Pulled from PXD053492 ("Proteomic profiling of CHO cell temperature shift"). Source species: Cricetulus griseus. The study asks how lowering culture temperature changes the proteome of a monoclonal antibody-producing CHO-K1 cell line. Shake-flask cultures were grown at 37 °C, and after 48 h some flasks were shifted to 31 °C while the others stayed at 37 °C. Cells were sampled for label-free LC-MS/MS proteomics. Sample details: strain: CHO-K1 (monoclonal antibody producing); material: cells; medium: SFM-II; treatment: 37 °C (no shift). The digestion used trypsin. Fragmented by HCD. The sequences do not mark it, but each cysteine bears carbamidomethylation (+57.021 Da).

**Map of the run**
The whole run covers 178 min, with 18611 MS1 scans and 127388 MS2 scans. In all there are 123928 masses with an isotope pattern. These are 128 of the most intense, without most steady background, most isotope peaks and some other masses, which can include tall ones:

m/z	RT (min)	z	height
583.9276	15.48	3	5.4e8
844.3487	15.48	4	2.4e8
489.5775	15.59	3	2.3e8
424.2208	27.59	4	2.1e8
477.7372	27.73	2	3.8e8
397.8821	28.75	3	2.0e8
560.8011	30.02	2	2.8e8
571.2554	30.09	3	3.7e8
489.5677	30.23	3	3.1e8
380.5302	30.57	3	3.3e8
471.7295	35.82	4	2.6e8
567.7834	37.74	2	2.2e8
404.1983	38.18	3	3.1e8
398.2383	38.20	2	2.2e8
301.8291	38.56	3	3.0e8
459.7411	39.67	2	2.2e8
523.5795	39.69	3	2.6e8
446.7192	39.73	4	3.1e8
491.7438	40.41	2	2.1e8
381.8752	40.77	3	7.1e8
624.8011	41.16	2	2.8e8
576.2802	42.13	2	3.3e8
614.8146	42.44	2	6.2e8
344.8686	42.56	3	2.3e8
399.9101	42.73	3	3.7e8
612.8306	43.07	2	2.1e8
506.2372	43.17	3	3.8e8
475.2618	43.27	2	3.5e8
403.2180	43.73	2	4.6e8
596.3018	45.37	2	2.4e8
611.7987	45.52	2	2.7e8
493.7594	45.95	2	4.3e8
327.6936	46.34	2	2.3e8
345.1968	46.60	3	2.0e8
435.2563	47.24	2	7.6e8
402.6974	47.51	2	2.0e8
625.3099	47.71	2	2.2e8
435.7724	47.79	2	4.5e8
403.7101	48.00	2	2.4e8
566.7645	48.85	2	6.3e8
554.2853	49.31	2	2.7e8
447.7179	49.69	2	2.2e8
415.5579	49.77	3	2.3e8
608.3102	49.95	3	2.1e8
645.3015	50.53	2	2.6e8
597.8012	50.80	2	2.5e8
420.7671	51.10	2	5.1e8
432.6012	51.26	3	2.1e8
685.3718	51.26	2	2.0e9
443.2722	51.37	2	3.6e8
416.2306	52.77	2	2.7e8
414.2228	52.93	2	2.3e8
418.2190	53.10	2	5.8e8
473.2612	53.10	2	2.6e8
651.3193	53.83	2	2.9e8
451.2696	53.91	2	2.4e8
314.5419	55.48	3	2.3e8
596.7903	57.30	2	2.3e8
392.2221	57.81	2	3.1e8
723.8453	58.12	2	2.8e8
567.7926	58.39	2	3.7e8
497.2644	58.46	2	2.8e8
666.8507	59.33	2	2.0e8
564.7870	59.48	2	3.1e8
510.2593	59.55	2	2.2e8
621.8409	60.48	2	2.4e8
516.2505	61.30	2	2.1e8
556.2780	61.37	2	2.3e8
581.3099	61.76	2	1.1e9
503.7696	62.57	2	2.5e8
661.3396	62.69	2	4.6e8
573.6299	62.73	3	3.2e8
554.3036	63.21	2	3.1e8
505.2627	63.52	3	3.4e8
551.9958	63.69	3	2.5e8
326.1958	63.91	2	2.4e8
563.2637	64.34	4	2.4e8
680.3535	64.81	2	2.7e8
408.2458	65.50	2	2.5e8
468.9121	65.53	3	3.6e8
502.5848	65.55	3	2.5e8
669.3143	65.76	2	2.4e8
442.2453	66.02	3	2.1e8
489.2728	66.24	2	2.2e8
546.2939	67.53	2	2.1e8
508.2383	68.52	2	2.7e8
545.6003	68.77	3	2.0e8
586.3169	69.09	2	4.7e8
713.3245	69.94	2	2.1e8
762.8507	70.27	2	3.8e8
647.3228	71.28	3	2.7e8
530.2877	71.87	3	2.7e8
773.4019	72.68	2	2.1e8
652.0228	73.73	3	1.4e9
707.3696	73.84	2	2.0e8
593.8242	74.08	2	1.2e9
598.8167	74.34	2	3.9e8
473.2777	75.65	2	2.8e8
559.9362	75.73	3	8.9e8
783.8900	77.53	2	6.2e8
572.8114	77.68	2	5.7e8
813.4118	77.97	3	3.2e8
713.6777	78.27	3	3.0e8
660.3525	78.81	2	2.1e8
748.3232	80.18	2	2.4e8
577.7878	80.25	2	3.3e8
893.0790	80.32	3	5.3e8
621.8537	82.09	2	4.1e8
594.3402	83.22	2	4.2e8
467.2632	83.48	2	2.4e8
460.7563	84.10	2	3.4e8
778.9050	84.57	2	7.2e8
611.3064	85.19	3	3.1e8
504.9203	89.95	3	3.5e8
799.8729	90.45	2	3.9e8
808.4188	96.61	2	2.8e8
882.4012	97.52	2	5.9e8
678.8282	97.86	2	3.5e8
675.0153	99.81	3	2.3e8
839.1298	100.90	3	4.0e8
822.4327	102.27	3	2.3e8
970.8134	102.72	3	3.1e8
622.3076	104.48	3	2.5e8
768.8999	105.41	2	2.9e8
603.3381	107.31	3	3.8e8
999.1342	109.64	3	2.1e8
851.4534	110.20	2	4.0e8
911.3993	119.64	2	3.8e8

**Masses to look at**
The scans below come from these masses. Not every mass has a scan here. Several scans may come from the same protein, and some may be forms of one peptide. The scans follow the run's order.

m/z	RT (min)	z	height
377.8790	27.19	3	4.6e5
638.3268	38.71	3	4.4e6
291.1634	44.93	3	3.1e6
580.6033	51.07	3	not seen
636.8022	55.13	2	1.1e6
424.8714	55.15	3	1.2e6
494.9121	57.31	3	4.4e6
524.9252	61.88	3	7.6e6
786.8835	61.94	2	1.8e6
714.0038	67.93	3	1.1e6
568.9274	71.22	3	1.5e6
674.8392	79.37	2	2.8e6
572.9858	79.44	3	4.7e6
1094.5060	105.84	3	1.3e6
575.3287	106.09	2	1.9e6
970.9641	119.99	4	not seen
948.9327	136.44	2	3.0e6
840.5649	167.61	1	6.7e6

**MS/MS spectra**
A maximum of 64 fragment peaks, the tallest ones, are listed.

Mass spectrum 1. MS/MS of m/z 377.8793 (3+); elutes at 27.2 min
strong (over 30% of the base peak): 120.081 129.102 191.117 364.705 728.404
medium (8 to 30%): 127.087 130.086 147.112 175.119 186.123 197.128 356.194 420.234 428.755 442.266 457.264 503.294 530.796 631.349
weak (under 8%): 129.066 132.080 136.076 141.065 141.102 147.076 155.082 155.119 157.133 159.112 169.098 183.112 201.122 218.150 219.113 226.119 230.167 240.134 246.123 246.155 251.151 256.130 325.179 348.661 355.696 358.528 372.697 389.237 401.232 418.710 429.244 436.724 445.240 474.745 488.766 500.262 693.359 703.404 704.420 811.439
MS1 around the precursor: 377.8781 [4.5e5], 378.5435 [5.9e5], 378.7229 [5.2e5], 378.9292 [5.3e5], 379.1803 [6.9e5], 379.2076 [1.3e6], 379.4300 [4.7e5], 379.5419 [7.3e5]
Marked peaks:
175.119  y1 +R
246.155  y2 +A
503.294  y5 +GTV
631.349  y6 +Q
728.404  y7 +P
364.705  y7^2+
428.755  y8^2+ +K
457.264  y9^2+ +G
530.796  y10^2+ +F
219.113  b2 +AF
429.244  y4-NH3
355.696  y7-H2O^2+
356.194  y7-NH3^2+
420.234  y8-NH3^2+
191.117  a2
183.112  int(TV-H2O)
186.123  int(GK)
201.122  int(TV)
226.119  int(PQ)
120.081  imm. F
Candidates: {"AFGKPQGTVAR": "secure"}

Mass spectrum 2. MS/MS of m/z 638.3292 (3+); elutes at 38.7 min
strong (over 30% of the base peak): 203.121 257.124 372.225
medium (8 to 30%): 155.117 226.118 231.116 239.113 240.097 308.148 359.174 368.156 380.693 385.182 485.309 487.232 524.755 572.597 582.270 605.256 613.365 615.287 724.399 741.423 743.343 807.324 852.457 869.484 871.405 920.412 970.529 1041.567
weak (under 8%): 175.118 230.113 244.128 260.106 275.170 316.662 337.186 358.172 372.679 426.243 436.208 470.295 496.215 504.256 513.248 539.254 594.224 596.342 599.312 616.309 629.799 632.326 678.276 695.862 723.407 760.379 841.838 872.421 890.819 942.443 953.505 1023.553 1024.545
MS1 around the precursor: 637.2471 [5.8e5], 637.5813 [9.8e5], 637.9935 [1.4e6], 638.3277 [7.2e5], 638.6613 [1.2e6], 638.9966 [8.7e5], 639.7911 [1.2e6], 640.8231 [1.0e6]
Marked peaks: no ion series assigned
Candidates: unassigned
Some peaks fit a peptide that may have been co-isolated: VMQQQQQATQQQLPQK [z=3] - b2 231.116, y2 275.170, b3 359.174, y3 372.225, y4 485.309, b4 487.232, y5 613.365, y6 741.423, y7 869.484, b7 871.405, b8 942.443, y8 970.529, y9 1041.567

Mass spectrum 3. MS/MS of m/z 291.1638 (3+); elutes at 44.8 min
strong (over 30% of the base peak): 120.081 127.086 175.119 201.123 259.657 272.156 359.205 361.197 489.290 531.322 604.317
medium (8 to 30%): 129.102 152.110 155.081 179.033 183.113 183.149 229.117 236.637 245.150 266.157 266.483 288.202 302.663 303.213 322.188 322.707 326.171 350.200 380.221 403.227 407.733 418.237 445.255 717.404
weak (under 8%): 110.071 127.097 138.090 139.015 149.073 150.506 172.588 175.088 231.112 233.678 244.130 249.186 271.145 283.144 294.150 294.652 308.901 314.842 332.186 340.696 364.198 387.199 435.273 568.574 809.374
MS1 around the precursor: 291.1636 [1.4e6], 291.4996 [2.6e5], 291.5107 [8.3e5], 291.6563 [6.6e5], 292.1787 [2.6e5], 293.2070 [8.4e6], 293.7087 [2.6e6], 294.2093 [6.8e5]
Marked peaks:
175.119  y1 +R
361.197  y2 +W
489.290  y3 +K
245.150  y3^2+
604.317  y4 +D
302.663  y4^2+
717.404  y5 +L
359.205  y5^2+
407.733  y6^2+ +P
272.156  y6^3+
155.081  b2 +GP
172.588  y2-NH3^2+
236.637  y3-NH3^2+
294.150  y4-NH3^2+
350.200  y5-H2O^2+
127.086  a2
326.171  int(PLD)
Candidates: {"GPLDKWR": "secure"}

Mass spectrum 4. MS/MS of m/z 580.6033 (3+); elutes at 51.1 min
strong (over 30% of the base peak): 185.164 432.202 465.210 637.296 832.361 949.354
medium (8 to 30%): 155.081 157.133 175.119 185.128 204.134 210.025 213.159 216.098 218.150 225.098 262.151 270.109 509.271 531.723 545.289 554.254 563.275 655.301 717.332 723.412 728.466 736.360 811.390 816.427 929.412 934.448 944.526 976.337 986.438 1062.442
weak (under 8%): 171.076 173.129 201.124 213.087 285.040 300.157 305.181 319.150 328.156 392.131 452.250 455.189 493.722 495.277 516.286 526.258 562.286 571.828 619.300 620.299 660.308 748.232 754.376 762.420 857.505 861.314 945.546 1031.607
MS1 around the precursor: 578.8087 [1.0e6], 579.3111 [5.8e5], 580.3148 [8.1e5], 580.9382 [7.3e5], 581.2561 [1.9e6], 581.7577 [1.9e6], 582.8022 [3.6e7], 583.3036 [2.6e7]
Marked peaks:
175.119  y1 +R
432.202  y3 +PC
545.289  y4 +L
660.308  y5 +D
717.332  y6 +G
832.361  y7 +D
929.412  y8 +P
465.210  y8^2+
986.438  y9 +G
493.722  y9^2+
225.098  b2 +HS
455.189  b4 +TE
554.254  b5 +V
655.301  b6 +T
328.156  b6^2+
754.376  b7 +V
811.390  b8 +G
637.296  b6-H2O
319.150  b6-H2O^2+
736.360  b7-H2O
526.258  a5
155.081  int(GP)
173.129  int(VT-CO)
201.124  int(VT)
213.087  int(PD)
270.109  int(GPD)
Candidates: {"HSTEVTVGPDGDLPCR": "secure"}

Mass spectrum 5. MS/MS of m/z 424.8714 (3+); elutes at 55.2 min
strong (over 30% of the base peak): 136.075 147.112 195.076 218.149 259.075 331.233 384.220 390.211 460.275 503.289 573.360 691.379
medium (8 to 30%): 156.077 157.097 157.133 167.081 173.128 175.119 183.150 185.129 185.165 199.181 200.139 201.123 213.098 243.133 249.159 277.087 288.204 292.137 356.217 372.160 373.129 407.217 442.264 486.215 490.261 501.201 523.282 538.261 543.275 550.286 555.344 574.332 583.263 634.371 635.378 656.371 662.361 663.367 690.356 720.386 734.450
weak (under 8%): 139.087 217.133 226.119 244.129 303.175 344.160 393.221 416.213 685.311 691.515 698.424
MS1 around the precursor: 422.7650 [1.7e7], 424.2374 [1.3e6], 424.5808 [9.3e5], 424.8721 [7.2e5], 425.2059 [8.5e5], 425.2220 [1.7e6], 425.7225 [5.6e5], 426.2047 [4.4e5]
Marked peaks:
156.077  y1 +H
213.098  y2 +G
373.129  y3 +C
486.215  y4 +L
583.263  y5 +P
292.137  y5^2+
200.139  b2 +AK
543.275  b5 +VDE
Candidates: {"AKVDEFPLCGH": "probable"}

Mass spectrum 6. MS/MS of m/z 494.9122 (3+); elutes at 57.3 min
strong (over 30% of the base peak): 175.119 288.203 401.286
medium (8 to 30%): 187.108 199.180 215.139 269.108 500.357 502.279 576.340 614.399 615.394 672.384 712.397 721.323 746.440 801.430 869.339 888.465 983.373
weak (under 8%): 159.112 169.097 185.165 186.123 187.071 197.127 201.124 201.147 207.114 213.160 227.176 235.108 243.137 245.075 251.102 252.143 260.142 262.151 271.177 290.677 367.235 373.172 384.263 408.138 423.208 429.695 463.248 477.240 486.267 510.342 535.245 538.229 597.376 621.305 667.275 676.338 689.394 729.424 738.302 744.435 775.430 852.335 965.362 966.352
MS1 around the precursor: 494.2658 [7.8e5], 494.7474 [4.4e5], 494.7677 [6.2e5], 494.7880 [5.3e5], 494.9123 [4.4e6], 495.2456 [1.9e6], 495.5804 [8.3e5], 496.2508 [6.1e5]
Marked peaks:
175.119  y1 +R
288.203  y2 +I
401.286  y3 +L
201.147  y3^2+
500.357  y4 +V
614.399  y5 +N
729.424  y6 +D
676.338  y11^2+
260.142  b2 +MK
423.208  b3 +Y
538.229  b4 +D
667.275  b5 +E
869.339  b7 +SD
983.373  b8 +N
271.177  y2-NH3
384.263  y3-NH3
597.376  y5-NH3
712.397  y6-NH3
965.362  b8-H2O
966.352  b8-NH3
185.165  int(VL-CO)
199.180  int(LI-CO)
213.160  int(VL)
227.176  int(LI)
245.075  int(DE)
408.138  int(YDE)
Candidates: {"MKYDESDNVLIR": "secure"}

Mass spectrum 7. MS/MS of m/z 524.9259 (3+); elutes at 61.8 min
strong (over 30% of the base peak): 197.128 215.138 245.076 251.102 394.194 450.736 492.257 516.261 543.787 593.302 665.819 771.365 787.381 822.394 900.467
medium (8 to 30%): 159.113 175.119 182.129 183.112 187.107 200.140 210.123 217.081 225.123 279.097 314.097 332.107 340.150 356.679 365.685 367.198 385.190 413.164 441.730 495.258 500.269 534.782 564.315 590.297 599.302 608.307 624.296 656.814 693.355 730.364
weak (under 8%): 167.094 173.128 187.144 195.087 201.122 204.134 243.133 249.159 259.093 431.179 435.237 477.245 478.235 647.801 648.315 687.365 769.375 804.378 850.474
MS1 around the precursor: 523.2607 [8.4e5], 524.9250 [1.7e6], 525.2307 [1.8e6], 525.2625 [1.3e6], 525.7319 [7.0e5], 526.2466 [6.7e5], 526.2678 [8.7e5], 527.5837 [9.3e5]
Marked peaks:
175.119  y1 +R
435.237  y3 +PY
492.257  y4 +G
593.302  y5 +T
730.364  y6 +H
365.685  y6^2+
787.381  y7 +G
394.194  y7^2+
900.467  y8 +L
450.736  y8^2+
500.269  y9^2+ +V
543.787  y10^2+ +S
608.307  y11^2+ +E
665.819  y12^2+ +D
243.133  b2 +EI
356.679  y6-H2O^2+
769.375  y7-H2O
385.190  y7-H2O^2+
441.730  y8-H2O^2+
534.782  y10-H2O^2+
599.302  y11-H2O^2+
656.814  y12-H2O^2+
225.123  b2-H2O
340.150  b3-H2O
215.138  a2
159.113  int(SV-CO)
167.094  int(GH-CO)
187.107  int(SV)
195.087  int(GH)
217.081  int(ES)
245.076  int(DE)
314.097  int(DES-H2O)
332.107  int(DES)
431.179  int(DESV)
Candidates: {"EIDESVLGHTGPYR": "secure"}
Probable co-eluting peptide: DYFEQYGK [z=2] - y2 204.134, b2 279.097, y3 367.198, y4 495.258, y5 624.296, y6 771.365

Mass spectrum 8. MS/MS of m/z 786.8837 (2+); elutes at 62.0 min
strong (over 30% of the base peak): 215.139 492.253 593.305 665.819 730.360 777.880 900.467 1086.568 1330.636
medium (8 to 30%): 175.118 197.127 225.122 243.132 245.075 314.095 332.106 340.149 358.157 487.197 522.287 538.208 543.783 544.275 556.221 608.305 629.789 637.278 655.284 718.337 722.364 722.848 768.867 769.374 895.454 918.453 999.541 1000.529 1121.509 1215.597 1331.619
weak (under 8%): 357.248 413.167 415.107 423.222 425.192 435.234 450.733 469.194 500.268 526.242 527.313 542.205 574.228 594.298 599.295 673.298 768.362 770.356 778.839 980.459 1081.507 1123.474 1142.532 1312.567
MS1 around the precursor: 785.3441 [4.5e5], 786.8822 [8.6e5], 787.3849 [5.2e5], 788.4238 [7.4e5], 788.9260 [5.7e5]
The same neutral mass as scan 7, at another charge and at about the same time. The peaks in common include scan 7's y5, y6, y8, y8^2+, y9^2+, y10^2+, y11^2+ and y12^2+.
Marked peaks:
175.118  y1 +R
435.234  y3 +PY
492.253  y4 +G
593.305  y5 +T
730.360  y6 +H
900.467  y8 +LG
450.733  y8^2+
999.541  y9 +V
500.268  y9^2+
1086.568  y10 +S
543.783  y10^2+
1215.597  y11 +E
608.305  y11^2+
1330.636  y12 +D
665.819  y12^2+
722.364  y13^2+ +I
243.132  b2 +EI
358.157  b3 +D
487.197  b4 +E
574.228  b5 +S
673.298  b6 +V
980.459  b9 +LGH
1081.507  b10 +T
769.374  y7-H2O
770.356  y7-NH3
599.295  y11-H2O^2+
225.122  b2-H2O
340.149  b3-H2O
469.194  b4-H2O
556.221  b5-H2O
655.284  b6-H2O
768.362  b7-H2O
215.139  a2
777.880  precursor-H2O^2+
245.075  int(DE)
314.095  int(DES-H2O)
332.106  int(DES)
Candidates: {"EIDESVLGHTGPYR": "secure"}

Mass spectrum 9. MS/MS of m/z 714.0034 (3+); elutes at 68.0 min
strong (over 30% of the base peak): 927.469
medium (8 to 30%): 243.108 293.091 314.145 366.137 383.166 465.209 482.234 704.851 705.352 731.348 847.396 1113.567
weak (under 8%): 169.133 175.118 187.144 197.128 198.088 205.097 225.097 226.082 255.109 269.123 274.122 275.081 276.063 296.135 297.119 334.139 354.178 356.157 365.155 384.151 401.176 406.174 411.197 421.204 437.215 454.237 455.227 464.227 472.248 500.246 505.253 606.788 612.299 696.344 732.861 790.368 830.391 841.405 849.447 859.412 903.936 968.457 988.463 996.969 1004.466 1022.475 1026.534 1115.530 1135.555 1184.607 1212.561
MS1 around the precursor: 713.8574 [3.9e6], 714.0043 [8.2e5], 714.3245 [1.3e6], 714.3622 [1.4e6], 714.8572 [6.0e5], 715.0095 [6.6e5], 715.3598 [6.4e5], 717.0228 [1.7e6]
Marked peaks:
175.118  y1 +R
849.447  y7
732.861  y12^2+
790.368  y13^2+ +D
847.396  y14^2+ +N
903.936  y15^2+ +I
968.457  y16^2+ +E
996.969  y17^2+ +G
205.097  b2 +FG
334.139  b3 +E
988.463  y17-NH3^2+
Candidates: {"FGEINDQDRTDQYAQALR": "probable"}
Probable co-eluting peptide: QNASVPVPELCGR [z=2] - b2 243.108, b3 314.145, b4 401.176, b5 500.246, y4 505.253, y6 731.348, y8 927.469, y9 1026.534, y10 1113.567, y11 1184.607

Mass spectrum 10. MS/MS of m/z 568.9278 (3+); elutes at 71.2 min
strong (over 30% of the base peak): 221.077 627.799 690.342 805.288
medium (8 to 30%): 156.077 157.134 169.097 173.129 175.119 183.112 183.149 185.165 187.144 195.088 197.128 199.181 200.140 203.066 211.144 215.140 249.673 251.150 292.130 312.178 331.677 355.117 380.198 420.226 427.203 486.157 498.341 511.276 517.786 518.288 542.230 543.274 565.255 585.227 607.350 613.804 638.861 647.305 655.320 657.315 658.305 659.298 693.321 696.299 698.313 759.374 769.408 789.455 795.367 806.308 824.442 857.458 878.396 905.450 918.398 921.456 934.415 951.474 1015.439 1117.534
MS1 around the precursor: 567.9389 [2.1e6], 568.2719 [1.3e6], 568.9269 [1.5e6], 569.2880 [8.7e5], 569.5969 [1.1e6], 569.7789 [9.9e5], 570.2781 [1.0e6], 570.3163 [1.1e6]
Against scan 5, the neutral mass is about 432.17 Da heavier. Recurring here: that scan's b2 and b5. Moved by the same mass: scan 5's y3 to 805.288 (y7 here), y4 to 918.398 (y8 here), y5 to 1015.439 (y9 here).
Marked peaks:
221.077  y2 +SD
805.288  y7
918.398  y8 +L
1015.439  y9 +P
200.140  b2 +AK
543.274  b5 +VDE
690.342  b6 +F
1117.534  b10
627.799  b11^2+ +H
693.321  b12^2+ +M
203.066  y2-H2O
183.112  b2-NH3
355.117  int(CGH)
486.157  int(CGHM)
565.255  int(PLCGH)
696.299  int(PLCGHM)
Candidates: {"AKVDEFPLCGHMVSD": "secure"}

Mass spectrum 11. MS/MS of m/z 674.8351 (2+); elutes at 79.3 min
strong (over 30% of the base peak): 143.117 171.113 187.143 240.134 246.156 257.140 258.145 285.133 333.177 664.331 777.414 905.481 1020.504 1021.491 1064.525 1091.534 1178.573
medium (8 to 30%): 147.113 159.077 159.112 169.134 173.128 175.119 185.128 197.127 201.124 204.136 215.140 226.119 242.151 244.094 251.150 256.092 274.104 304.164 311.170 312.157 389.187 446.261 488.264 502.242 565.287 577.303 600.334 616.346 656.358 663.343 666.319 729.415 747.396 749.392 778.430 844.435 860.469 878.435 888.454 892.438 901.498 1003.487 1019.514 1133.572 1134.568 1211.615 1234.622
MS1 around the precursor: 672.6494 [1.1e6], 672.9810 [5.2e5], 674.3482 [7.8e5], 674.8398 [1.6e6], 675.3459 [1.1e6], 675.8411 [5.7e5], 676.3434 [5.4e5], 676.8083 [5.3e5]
Marked peaks:
147.113  y1 +K
333.177  y3 +GE
446.261  y4 +L
577.303  y5 +M
664.331  y6 +S
777.414  y7 +L
905.481  y8 +Q
1020.504  y9 +D
1091.534  y10 +A
1178.573  y11 +S
171.113  b2 +GL
258.145  b3 +S
888.454  y8-NH3
502.242  y9-NH3^2+
240.134  b3-H2O
311.170  b4-H2O
143.117  a2
159.077  int(SA)
173.128  int(LS-CO)
201.124  int(LS)
242.151  int(QL)
244.094  int(DQ)
256.092  int(SAD-H2O)
274.104  int(SAD)
389.187  int(SMLG)
Candidates: {"GLSADQLSMLGEK": "probable"}

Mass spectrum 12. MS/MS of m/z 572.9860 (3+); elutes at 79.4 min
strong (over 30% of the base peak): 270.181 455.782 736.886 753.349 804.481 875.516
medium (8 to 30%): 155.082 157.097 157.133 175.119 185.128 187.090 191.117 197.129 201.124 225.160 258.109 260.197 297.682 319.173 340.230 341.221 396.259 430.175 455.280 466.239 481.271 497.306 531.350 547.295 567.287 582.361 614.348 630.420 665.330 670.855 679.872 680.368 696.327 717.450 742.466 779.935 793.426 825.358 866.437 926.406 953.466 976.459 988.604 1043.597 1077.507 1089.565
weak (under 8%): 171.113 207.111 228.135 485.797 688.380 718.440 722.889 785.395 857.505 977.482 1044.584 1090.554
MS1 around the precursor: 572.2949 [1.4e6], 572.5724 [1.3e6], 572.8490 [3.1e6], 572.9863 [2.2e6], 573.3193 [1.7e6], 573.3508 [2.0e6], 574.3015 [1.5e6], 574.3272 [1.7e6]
Marked peaks:
155.082  b2 +GP
396.259  b4 +LK
497.306  b5 +T
297.682  b6^2+ +P
1043.597  b11
614.348  b13^2+ +PS
679.872  b14^2+ +M
736.886  b15^2+ +N
793.426  b16^2+ +L
670.855  b14-H2O^2+
680.368  b14^2+ isotope
Candidates: {"GPLKTPIAAGHPSMNLL": "secure"}

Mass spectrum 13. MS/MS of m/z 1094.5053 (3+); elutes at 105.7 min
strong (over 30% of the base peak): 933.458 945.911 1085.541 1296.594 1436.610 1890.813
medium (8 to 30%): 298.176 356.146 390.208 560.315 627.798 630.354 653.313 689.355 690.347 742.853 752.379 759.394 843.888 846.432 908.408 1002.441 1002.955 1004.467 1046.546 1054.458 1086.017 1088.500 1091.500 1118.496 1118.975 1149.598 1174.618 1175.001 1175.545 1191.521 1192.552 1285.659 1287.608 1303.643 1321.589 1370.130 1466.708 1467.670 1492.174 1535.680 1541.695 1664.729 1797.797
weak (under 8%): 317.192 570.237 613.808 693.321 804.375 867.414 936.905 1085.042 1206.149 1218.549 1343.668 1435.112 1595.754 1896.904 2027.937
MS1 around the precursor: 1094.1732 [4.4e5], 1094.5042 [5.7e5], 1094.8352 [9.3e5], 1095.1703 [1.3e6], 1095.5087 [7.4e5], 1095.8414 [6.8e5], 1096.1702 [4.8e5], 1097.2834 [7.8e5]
Against scan 10, this peptide measures about 1576.73 Da heavier. Recurring here: that scan's b6, b11^2+ and b12^2+. Moved by the same mass: scan 10's y2 to 1797.797 (y16 here).
Marked peaks:
317.192  y3 +AAR
630.354  y6 +ALE
759.394  y7 +E
846.432  y8 +S
933.458  y9 +S
1046.546  y10 +L
1174.618  y11 +Q
1303.643  y12 +E
1466.708  y13 +Y
1595.754  y14 +E
1797.797  y16 +SD
1896.904  y17 +V
2027.937  y18 +M
1191.521  y21^2+ +CGH
1296.594  y23^2+ +PL
1370.130  y24^2+ +F
1492.174  y26^2+ +DE
1541.695  y27^2+ +V
690.347  b6
627.798  b11^2+
693.321  b12^2+ +M
742.853  b13^2+ +V
843.888  b15^2+ +SD
908.408  b16^2+ +E
1054.458  b18^2+ +YE
1118.496  b19^2+ +Q
1218.549  b21^2+ +LS
1285.659  y12-H2O
1287.608  y23-H2O^2+
1467.670  b13-NH3
1088.500  precursor-H2O^3+
Candidates: {"AKVDEFPLCGHMVSDEYEQLSSEALEAAR": "secure"}

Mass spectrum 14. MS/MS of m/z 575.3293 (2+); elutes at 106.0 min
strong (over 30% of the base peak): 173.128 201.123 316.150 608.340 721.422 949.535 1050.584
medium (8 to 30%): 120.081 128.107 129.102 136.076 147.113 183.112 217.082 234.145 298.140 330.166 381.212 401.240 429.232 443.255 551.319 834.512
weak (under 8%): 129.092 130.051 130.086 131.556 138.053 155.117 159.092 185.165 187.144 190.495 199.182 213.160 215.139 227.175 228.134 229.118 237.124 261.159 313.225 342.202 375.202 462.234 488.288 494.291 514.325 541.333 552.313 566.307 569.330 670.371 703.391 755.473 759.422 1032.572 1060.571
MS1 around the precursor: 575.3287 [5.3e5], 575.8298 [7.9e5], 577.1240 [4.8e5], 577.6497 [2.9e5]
Marked peaks:
147.113  y1 +K
234.145  y2 +S
381.212  y3 +F
494.291  y4 +L
551.319  y5 +G
608.340  y6 +G
721.422  y7 +L
834.512  y8 +L
949.535  y9 +D
1050.584  y10 +T
201.123  b2 +VT
316.150  b3 +D
429.232  b4 +L
129.102  y1-H2O
130.086  y1-NH3
1032.572  y10-H2O
183.112  b2-H2O
298.140  b3-H2O
173.128  a2
401.240  a4
199.182  int(LL-CO)
217.082  int(TD)
227.175  int(LL)
228.134  int(LGG)
229.118  int(DL)
261.159  int(LF)
330.166  int(TDL)
342.202  int(DLL)
375.202  int(GGLF)
120.081  imm. F
Candidates: {"VTDLLGGLFSK": "secure"}

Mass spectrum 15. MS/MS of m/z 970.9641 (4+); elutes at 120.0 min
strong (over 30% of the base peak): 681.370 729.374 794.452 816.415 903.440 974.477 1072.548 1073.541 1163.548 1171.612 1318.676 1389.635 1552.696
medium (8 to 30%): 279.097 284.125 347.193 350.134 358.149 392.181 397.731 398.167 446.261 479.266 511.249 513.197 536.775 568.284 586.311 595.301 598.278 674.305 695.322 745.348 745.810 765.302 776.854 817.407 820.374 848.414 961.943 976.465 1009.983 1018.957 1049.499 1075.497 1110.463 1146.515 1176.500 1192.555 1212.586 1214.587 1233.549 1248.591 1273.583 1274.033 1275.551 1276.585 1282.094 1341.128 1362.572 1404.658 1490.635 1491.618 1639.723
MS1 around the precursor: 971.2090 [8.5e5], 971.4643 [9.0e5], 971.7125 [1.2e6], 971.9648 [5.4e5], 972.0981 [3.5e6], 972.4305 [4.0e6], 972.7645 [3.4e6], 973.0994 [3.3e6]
Marked peaks:
347.193  y3 +AEK
446.261  y4 +V
729.374  y7 +PAD
816.415  y8 +S
903.440  y9 +S
974.477  y10 +A
1073.541  y11 +V
1233.549  y23^2+
1282.094  y24^2+ +P
1248.591  y34^3+
358.149  b3 +HGY
568.284  b5 +PL
681.370  b6 +I
794.452  b7 +L
397.731  b7^2+
479.266  b8^2+ +Y
1072.548  b9 +D
536.775  b9^2+
1171.612  b10 +V
586.311  b10^2+
1318.676  b11 +F
1009.983  b17^2+
1404.658  b24^2+
1273.583  y24-NH3^2+
279.097  int(YD)
284.125  int(PDA)
392.181  int(LYD)
Candidates: {"HGYPLILYDVFPDACKEFQEAGEQVASSPADVAEK": "secure"}

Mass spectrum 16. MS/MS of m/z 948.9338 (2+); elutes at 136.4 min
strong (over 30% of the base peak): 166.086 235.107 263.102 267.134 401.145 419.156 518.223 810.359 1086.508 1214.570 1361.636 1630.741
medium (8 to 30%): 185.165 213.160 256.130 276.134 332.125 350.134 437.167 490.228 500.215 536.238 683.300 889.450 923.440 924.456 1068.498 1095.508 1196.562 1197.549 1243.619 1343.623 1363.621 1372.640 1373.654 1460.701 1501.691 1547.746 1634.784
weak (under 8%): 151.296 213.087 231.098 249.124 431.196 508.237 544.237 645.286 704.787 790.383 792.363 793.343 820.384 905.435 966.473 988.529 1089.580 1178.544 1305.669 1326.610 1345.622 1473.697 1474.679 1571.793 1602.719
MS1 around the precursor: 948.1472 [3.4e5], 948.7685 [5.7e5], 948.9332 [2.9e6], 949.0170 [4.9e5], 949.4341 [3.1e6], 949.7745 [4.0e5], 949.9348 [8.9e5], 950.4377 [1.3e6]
Marked peaks:
166.086  y1 +F
267.134  y2 +T
810.359  y6
923.440  y7 +L
1086.508  y8 +Y
1214.570  y9 +Q
1361.636  y10 +F
1460.701  y11 +V
1547.746  y12 +S
1634.784  y13 +S
263.102  b2 +DF
350.134  b3 +S
437.167  b4 +S
536.238  b5 +V
683.300  b6 +F
1243.619  b10
1372.640  b11 +E
1501.691  b12 +E
1630.741  b13 +E
249.124  y2-H2O
792.363  y6-H2O
905.435  y7-H2O
1068.498  y8-H2O
1196.562  y9-H2O
1197.549  y9-NH3
1343.623  y10-H2O
332.125  b3-H2O
419.156  b4-H2O
518.223  b5-H2O
793.343  b7-H2O
235.107  a2
508.237  a5
1473.697  a12
213.087  int(ET-H2O)
231.098  int(ET)
276.134  int(FQ)
544.237  int(REEE)
1373.654  b11 isotope
Candidates: {"DFSSVFQYLREEETF": "secure"}

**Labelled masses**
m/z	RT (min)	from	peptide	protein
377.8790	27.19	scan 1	AFGKPQGTVAR	Ribosomal protein L10 (A0A8C2LMI8)
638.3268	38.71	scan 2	unassigned	-
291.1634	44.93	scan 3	GPLDKWR	Ribosomal protein L10 (A0A8C2LMI8)
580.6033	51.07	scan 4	HSTEVTVGPDGDLPCR	Prmt7
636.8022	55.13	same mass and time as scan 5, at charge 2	AKVDEFPLCGH	Ribosomal protein L10 (A0A8C2LMI8)
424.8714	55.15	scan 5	AKVDEFPLCGH	Ribosomal protein L10 (A0A8C2LMI8)
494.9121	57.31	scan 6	MKYDESDNVLIR	Timm44
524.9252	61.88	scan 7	EIDESVLGHTGPYR	Timm44
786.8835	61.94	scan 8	EIDESVLGHTGPYR	Timm44
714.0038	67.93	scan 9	FGEINDQDRTDQYAQALR	Prmt7
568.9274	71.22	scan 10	AKVDEFPLCGHMVSD	Ribosomal protein L10 (A0A8C2LMI8)
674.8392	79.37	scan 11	GLSADQLSMLGEK	Stat1
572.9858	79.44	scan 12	GPLKTPIAAGHPSMNLL	Idh3a
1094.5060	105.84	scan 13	AKVDEFPLCGHMVSDEYEQLSSEALEAAR	Ribosomal protein L10 (A0A8C2LMI8)
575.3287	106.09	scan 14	VTDLLGGLFSK	Timm44
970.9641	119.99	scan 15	HGYPLILYDVFPDACKEFQEAGEQVASSPADVAEK	Hibadh
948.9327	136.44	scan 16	DFSSVFQYLREEETF	Hibadh
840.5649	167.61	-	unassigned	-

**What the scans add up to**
- Scans 1, 3, 5, 10 and 13: 5 peptides of Ribosomal protein L10 (LOC100768740, A0A8C2LMI8). These scans cover residues 41-69, 118-128 and 204-210 of its 214 residues.
- Scans 4 and 9: 2 peptides of Protein arginine N-methyltransferase (Prmt7, A0A9J7FJ74). These scans cover residues 159-174 and 416-433 of its 729 residues.
- Scans 6, 7, 8 and 14: 3 peptides of Mitochondrial import inner membrane translocase subunit TIM44 (Timm44, A0A9J7FYF5). These scans cover residues 189-202, 263-274 and 283-293 of its 452 residues.
- Scans 15 and 16: 2 peptides of 3-hydroxyisobutyrate dehydrogenase (Hibadh, A0A8C2QE64). These scans cover residues 60-94 and 321-335 of its 335 residues.